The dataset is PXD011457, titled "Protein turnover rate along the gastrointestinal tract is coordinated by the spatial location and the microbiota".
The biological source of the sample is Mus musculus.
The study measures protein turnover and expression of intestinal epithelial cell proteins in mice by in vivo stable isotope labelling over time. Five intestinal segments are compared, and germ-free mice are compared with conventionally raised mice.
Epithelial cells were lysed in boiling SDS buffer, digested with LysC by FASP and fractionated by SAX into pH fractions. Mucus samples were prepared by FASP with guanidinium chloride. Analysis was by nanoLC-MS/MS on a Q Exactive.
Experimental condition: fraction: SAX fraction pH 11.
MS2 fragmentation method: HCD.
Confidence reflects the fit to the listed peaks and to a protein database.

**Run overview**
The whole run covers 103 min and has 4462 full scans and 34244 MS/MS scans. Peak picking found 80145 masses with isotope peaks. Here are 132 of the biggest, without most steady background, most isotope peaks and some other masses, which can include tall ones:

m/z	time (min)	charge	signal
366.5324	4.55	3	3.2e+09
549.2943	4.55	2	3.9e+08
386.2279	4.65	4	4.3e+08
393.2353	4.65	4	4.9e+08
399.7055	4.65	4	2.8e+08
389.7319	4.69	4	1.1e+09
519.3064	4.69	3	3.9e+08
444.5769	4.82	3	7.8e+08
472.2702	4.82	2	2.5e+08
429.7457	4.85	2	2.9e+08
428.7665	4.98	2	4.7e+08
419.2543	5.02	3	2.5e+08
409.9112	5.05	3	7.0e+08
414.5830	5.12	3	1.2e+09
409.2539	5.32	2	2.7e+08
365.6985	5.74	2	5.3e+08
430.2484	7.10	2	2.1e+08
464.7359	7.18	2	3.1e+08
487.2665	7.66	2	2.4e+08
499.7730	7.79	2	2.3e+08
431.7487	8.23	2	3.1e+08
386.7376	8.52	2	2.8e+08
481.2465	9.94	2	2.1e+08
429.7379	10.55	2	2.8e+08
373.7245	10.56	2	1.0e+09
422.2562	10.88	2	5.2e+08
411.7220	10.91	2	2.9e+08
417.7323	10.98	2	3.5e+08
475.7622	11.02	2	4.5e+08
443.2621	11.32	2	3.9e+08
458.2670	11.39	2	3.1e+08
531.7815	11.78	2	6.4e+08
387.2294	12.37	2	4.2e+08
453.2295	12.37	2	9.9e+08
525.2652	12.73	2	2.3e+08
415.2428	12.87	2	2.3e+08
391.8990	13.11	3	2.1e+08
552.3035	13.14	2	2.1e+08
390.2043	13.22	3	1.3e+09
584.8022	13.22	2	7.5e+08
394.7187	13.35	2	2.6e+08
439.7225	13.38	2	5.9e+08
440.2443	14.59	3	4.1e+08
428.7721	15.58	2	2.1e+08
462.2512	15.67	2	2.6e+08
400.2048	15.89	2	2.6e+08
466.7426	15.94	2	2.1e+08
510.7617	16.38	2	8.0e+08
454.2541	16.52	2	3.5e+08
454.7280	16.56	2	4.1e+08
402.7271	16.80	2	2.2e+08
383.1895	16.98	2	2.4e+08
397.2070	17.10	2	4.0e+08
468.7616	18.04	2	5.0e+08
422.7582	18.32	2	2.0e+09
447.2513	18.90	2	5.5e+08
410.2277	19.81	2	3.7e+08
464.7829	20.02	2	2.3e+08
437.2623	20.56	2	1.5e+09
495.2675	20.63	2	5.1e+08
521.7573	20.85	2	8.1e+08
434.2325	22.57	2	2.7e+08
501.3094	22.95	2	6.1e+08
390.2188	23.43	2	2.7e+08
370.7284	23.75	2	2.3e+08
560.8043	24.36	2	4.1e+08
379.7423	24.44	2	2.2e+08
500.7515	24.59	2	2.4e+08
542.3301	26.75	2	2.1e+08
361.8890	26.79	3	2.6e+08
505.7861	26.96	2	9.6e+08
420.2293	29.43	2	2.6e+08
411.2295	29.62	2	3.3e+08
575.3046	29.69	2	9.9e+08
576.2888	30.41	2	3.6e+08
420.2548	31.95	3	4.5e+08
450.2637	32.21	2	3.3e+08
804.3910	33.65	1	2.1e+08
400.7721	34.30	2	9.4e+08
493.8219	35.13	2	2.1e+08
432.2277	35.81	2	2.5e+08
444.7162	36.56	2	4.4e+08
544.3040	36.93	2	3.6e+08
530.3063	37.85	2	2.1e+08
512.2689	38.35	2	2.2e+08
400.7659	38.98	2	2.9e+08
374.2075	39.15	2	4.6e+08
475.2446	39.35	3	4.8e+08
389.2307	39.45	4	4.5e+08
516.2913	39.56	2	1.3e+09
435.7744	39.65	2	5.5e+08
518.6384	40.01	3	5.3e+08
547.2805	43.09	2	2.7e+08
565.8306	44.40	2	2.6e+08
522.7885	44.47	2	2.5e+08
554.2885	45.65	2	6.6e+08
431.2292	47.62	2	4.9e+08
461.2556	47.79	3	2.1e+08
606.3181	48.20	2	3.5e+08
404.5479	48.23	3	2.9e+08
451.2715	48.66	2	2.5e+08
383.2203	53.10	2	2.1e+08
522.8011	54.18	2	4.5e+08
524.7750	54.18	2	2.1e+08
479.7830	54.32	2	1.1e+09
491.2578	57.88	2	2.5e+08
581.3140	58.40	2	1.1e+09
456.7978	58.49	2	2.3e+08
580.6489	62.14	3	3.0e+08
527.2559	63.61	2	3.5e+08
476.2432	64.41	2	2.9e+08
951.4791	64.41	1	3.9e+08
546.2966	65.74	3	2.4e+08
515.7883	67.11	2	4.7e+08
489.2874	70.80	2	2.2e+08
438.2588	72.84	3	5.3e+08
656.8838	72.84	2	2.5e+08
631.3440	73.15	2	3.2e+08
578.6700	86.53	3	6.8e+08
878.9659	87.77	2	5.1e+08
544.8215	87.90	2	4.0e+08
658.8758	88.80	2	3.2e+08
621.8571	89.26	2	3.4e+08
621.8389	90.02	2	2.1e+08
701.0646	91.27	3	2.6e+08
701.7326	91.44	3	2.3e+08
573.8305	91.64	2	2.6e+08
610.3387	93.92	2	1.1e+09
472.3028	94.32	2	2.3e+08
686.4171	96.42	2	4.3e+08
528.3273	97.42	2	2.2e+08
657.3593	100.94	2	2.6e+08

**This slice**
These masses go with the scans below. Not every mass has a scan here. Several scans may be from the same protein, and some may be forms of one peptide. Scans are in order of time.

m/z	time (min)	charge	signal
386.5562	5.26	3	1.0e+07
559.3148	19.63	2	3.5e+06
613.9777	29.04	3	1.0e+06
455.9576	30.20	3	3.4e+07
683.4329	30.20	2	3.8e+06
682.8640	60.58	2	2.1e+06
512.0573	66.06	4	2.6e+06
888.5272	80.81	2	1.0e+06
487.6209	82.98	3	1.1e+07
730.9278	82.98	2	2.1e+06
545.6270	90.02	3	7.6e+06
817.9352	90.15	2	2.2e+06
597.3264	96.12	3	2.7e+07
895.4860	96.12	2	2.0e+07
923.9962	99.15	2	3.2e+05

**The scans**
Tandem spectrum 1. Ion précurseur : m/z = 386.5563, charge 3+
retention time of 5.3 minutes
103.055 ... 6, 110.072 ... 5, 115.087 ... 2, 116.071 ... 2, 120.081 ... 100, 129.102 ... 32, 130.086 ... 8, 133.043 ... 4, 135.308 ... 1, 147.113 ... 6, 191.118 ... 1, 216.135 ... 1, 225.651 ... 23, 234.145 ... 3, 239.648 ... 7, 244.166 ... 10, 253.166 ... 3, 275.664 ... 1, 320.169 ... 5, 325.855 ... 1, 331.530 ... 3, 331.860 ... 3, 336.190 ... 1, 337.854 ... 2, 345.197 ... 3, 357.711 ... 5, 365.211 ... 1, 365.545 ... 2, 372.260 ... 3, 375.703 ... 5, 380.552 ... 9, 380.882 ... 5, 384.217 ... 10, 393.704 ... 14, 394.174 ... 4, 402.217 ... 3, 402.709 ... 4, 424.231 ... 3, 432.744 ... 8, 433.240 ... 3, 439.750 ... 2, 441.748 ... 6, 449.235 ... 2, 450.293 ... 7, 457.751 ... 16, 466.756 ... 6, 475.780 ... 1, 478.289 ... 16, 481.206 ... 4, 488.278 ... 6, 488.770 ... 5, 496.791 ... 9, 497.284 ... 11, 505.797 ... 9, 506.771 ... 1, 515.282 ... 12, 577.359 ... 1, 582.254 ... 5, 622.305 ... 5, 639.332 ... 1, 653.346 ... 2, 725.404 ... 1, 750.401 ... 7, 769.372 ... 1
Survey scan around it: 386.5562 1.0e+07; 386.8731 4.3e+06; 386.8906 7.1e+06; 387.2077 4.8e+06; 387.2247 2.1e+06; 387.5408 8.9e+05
Matched peaks:
147.113,y1 +K
244.166,y2 +P
372.260,y3 +K
505.797,y8 2+
336.190,b5 2+
393.704,b6 2+ +D
457.751,b7 2+ +K
129.102,y1-H2O
130.086,y1-NH3
496.791,y8-H2O 2+
497.284,y8-NH3 2+
769.372,b6-NH3
449.235,b7-NH3 2+
380.552,p-H2O 3+
380.882,p-NH3 3+
639.332,internal PNRRD
120.081,imm(F)
Likeliest peptide: FPNRRDKPK (prob. 99%)

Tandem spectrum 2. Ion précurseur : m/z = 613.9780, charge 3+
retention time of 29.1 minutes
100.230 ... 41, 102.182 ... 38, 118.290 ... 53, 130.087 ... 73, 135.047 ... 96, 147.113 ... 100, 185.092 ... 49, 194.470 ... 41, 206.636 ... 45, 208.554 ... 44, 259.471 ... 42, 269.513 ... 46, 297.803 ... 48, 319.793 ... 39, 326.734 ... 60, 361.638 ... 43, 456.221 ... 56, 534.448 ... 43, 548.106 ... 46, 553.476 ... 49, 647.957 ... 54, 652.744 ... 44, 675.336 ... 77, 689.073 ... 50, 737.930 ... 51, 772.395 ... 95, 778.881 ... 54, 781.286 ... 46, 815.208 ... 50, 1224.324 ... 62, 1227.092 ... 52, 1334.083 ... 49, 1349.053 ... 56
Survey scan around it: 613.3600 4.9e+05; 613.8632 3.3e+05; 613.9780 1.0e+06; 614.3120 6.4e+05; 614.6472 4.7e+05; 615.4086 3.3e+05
Matched peaks:
147.113,y1 +K
675.336,y5
772.395,y6 +P
778.881,y13 2+
185.092,b2 +SP
130.087,y1-NH3
456.221,internal PRSD
Likeliest peptide: SPVPRSDISEPDREQK (prob. 90%)

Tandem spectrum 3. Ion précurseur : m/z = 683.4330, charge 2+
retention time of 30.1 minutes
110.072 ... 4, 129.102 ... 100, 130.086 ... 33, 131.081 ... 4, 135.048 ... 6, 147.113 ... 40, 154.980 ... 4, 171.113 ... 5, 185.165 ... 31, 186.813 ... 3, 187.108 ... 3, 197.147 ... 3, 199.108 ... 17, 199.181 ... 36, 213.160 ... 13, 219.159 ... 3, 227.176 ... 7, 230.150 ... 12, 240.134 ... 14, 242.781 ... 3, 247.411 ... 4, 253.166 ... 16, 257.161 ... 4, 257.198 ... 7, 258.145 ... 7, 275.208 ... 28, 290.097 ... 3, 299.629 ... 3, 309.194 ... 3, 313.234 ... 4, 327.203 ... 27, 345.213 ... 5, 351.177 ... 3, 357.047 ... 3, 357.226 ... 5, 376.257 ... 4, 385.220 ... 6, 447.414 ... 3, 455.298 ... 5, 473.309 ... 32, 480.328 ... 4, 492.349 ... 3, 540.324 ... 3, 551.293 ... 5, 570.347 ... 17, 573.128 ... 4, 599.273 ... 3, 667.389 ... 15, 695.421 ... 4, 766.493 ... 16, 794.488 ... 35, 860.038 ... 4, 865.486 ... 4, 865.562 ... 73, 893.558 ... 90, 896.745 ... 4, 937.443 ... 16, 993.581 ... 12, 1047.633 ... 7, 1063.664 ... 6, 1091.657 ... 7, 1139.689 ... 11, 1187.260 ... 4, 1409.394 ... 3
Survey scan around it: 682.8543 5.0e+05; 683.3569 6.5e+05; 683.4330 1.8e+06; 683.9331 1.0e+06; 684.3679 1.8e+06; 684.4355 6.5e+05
Matched peaks:
147.113,y1 +K
275.208,y2 +K
376.257,y3 +T
473.309,y4 +P
1139.689,y10
570.347,y10 2+
227.176,b2 +LI
480.328,b4 +PR
695.421,b6 +NT
794.488,b7 +V
893.558,b8 +V
1091.657,b10 +PT
129.102,y1-H2O
130.086,y1-NH3
257.198,y2-H2O
455.298,y4-H2O
199.181,a2
766.493,a7
865.562,a8
1063.664,a10
171.113,internal PT-CO
199.108,internal PT
230.150,internal TK
309.194,internal PTK-H2O
327.203,internal PTK
667.389,internal PRNTVV
Likeliest peptide: LIPRNTVVPTKK (prob. 99%)

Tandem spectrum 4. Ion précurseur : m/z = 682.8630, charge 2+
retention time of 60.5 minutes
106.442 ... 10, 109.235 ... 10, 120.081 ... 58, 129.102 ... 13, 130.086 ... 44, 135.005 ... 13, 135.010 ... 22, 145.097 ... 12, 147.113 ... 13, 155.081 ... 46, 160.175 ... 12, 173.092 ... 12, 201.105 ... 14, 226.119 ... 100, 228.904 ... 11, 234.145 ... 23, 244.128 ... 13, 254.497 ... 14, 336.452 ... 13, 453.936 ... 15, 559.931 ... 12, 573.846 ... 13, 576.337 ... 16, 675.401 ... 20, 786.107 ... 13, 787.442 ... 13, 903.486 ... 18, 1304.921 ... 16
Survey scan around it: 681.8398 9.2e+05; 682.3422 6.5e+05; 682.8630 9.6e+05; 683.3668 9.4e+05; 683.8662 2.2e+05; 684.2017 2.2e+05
Matched peaks:
147.113,y1 +K
234.145,y2 +S
576.337,y6
675.401,y7 +V
903.486,y9 +NN
173.092,b2 +AT
244.128,b3 +A
129.102,y1-H2O
130.086,y1-NH3
155.081,b2-H2O
226.119,b3-H2O
145.097,a2
120.081,imm(F)
Likeliest peptide: ATAAFNNVGTAISK (prob. 99%)

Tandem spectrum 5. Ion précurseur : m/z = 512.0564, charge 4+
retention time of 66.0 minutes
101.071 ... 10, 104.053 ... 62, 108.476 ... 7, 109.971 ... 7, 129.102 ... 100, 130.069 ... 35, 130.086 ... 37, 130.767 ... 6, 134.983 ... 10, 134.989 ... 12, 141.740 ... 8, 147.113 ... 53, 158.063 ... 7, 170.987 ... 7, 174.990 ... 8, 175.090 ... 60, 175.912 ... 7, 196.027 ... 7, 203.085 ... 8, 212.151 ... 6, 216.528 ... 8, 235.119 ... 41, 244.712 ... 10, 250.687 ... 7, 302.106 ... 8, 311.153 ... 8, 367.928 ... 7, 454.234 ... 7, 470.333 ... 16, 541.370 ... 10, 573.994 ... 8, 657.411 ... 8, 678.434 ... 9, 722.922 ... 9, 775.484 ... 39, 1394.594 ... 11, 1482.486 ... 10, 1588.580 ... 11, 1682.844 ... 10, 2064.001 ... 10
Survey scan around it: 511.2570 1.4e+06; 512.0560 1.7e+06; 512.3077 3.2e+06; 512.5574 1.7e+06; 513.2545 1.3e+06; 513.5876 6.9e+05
Matched peaks:
147.113,y1 +K
470.333,y4 +PLI
541.370,y5 +A
678.434,y6 +H
775.484,y7 +P
203.085,b2 +MA
129.102,y1-H2O
130.086,y1-NH3
175.090,a2
235.119,internal PH
101.071,imm(Q)
104.053,imm(M)
Likeliest peptide: MASATRVVQVVKPHAPLIK (prob. 90%)

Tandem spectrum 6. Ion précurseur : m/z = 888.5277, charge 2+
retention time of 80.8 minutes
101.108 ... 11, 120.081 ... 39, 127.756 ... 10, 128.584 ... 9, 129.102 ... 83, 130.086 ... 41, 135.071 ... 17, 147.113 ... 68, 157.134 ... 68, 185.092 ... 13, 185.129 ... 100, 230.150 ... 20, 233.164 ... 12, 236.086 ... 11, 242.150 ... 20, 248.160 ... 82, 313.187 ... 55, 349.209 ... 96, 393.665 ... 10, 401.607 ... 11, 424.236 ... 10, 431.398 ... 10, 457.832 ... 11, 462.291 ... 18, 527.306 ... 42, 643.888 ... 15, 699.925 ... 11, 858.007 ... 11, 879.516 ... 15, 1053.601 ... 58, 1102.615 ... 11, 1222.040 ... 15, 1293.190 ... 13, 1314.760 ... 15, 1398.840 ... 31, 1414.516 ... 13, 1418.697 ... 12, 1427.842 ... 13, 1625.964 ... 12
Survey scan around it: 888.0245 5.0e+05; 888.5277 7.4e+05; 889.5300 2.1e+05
Matched peaks:
147.113,y1 +K
248.160,y2 +T
349.209,y3 +T
462.291,y4 +L
185.129,b2 +IA
313.187,b4 +AG
1053.601,b10
527.306,b10 2+
129.102,y1-H2O
130.086,y1-NH3
230.150,y2-H2O
157.134,a2
879.516,p-NH3 2+
242.150,internal AGL
101.108,imm(K)
120.081,imm(F)
Likeliest peptide: IAAGLVKREDIFLTTK at M+1 (prob. 90%)

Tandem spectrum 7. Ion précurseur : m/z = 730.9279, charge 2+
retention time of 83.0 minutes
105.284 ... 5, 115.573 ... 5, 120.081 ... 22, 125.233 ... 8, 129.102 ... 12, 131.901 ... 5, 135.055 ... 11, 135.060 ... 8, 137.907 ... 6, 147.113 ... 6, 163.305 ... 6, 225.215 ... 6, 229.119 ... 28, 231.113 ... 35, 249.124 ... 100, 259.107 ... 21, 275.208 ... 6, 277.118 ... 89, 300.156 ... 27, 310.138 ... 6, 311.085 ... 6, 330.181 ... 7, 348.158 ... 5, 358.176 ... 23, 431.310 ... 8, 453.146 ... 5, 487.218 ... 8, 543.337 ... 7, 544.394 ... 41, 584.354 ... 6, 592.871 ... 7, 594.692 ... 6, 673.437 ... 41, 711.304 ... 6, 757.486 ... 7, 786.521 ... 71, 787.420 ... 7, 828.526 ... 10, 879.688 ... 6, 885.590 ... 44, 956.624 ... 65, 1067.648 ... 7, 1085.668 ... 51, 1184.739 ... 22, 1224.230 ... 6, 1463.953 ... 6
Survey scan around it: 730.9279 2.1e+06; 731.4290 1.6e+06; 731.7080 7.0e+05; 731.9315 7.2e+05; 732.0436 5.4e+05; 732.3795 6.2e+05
Matched peaks:
147.113,y1 +K
275.208,y2 +K
431.310,y3 +R
544.394,y4 +L
673.437,y5 +E
786.521,y6 +L
885.590,y7 +V
956.624,y8 +A
1085.668,y9 +E
543.337,y9 2+
1184.739,y10 +V
592.871,y10 2+
277.118,b2 +EF
129.102,y1-H2O
584.354,y10-NH3 2+
259.107,b2-H2O
358.176,b3-H2O
487.218,b4-H2O
249.124,a2
229.119,internal VE
300.156,internal VEA
120.081,imm(F)
Likeliest peptide: EFVEAVLELRKK (prob. 99%)

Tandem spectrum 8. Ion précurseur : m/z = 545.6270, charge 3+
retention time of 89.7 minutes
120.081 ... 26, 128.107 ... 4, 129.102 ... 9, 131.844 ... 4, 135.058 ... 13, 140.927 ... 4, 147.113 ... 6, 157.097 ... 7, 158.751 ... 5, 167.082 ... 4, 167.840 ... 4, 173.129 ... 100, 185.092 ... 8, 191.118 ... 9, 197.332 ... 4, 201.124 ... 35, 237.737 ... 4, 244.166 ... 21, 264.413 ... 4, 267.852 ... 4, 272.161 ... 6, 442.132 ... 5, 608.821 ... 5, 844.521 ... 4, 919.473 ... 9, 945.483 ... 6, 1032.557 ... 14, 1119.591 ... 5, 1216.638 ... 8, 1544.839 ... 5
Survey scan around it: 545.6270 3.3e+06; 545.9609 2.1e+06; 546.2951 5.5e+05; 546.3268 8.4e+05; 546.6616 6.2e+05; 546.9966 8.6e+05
Matched peaks:
147.113,y1 +K
244.166,y2 +P
919.473,y9
1032.557,y10 +I
1119.591,y11 +S
1216.638,y12 +P
608.821,y12 2+
201.124,b2 +SI
272.161,b3 +A
129.102,y1-H2O
173.129,a2
157.097,internal PS-CO
167.082,internal PS-H2O
185.092,internal PS
120.081,imm(F)
Likeliest peptide: SIAFPSIGSGRNGFPK (prob. 99%)

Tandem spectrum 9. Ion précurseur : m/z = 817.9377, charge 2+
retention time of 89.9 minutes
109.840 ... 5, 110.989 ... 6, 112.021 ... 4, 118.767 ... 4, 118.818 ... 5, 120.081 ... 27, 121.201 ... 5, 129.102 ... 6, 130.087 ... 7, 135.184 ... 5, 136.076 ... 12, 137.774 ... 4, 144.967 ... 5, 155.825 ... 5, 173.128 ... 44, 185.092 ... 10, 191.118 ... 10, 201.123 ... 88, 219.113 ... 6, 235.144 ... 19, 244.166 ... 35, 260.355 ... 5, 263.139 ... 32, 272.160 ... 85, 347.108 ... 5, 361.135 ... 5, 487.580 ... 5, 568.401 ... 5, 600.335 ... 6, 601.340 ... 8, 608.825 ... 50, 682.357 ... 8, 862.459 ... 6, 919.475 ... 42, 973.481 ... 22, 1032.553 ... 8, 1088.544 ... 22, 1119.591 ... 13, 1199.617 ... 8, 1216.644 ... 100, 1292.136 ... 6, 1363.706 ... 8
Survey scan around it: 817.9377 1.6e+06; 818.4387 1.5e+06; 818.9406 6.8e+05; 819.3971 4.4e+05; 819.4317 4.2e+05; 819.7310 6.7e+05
Same neutral mass as scan 8, in a different charge state and at about the same time. Shared peaks include scan 8's b2, b3, y2, y9, y10, y11, y12 and y12 2+.
Matched peaks:
244.166,y2 +PK
862.459,y8
919.475,y9 +G
1032.553,y10 +I
1119.591,y11 +S
1216.644,y12 +P
608.825,y12 2+
1363.706,y13 +F
682.357,y13 2+
201.123,b2 +SI
272.160,b3 +A
129.102,y1-H2O
130.087,y1-NH3
1199.617,y12-NH3
173.128,a2
185.092,internal PS
191.118,internal AF-CO
219.113,internal AF
120.081,imm(F)
Likeliest peptide: SIAFPSIGSGRNGFPK (prob. 99%)

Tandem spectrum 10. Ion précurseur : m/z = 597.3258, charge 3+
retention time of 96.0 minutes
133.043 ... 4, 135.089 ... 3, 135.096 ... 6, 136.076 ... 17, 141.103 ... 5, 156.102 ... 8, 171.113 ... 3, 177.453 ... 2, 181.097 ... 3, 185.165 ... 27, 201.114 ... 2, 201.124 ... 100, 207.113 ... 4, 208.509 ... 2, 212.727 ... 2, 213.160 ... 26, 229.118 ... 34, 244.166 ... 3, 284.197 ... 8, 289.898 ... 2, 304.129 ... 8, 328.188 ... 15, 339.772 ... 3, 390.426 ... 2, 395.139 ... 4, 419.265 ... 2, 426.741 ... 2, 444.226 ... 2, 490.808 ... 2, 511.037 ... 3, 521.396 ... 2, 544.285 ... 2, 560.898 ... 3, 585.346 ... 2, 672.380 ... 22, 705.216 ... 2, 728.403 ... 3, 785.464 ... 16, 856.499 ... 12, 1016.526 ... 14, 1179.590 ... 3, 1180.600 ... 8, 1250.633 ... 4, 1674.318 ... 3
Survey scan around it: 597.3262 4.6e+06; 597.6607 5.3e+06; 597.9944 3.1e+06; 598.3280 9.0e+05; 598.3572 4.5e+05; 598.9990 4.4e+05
Matched peaks:
244.166,y2 +PK
672.380,y6
785.464,y7 +L
856.499,y8 +A
1016.526,y9 +C[+57.0215]
1179.590,y10 +Y
1250.633,y11 +A
229.118,b2 +DI
328.188,b3 +V
201.124,a2
171.113,internal VA
185.165,internal IV-CO
213.160,internal IV
284.197,internal LVA
395.139,internal AYC[+57.0215]
133.043,imm(C(cam))
136.076,imm(Y)
Likeliest peptide: DIVLVAYC[+57.0215]ALGSQRPK (prob. 99%)

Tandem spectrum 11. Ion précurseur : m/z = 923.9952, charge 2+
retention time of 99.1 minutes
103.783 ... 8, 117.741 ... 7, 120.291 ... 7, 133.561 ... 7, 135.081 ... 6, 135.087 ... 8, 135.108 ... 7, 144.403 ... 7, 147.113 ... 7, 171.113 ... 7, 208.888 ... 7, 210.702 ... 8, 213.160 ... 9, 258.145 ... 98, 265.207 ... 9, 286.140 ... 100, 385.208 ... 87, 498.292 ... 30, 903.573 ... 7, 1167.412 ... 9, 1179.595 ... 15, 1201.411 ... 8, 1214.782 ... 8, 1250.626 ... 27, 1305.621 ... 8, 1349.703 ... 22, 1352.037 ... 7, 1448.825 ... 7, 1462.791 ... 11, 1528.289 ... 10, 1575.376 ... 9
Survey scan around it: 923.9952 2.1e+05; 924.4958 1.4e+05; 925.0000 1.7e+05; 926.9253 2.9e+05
Matched peaks:
147.113,y1 +K
1179.595,y10
1250.626,y11 +A
1349.703,y12 +V
1462.791,y13 +L
286.140,b2 +[+57.0215]-DI
385.208,b3 +V
498.292,b4 +L
258.145,a2
171.113,internal VA
213.160,internal IV
Likeliest peptide: [+57.0215]-DIVLVAYC[+57.0215]ALGSQRPK (prob. 25%); or D[+57.0215]IVLVAYC[+57.0215]ALGSQRPK (prob. 10%)
Localization is not certain.

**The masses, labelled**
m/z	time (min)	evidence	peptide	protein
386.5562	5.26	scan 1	FPNRRDKPK	Kgd4
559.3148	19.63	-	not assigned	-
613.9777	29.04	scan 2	SPVPRSDISEPDREQK	Thoc2
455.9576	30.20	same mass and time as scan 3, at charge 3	LIPRNTVVPTKK	Hspa5
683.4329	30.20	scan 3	LIPRNTVVPTKK	Hspa5
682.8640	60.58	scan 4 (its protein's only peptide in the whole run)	ATAAFNNVGTAISK	Tpd52l1 (rests on one peptide)
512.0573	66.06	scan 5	MASATRVVQVVKPHAPLIK	Kgd4
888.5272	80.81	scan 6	IAAGLVKREDIFLTTK at M+1	Akr1c19
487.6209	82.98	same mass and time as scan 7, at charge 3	EFVEAVLELRKK	Macroh2a1
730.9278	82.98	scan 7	EFVEAVLELRKK	Macroh2a1
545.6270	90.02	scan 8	SIAFPSIGSGRNGFPK	Macroh2a1
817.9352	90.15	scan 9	SIAFPSIGSGRNGFPK	Macroh2a1
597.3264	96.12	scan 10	DIVLVAYC[+57.0215]ALGSQRPK	Akr1c19
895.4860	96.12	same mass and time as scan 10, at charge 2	DIVLVAYC[+57.0215]ALGSQRPK	Akr1c19
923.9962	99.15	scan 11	[+57.0215]-DIVLVAYC[+57.0215]ALGSQRPK (only a guess)	Akr1c19, if the peptide is right

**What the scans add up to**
- Scans 1 and 5: 2 peptides of Alpha-ketoglutarate dehydrogenase component 4 (Kgd4, Q9CQX8). These scans cover residues 5-32 of its 102 residues.
- Scans 6 and 10: 2 peptides of Aldo-keto reductase family 1, member C19 (Akr1c19, G3X9Y6). These scans cover residues 69-84 and 210-225 of its 323 residues. Scan 11 may belong here too.
- Scans 7, 8 and 9: 2 peptides of Core histone macro-H2A.1 (Macroh2a1, Q9QZQ8). These scans cover residues 237-248 and 305-320 of its 369 residues.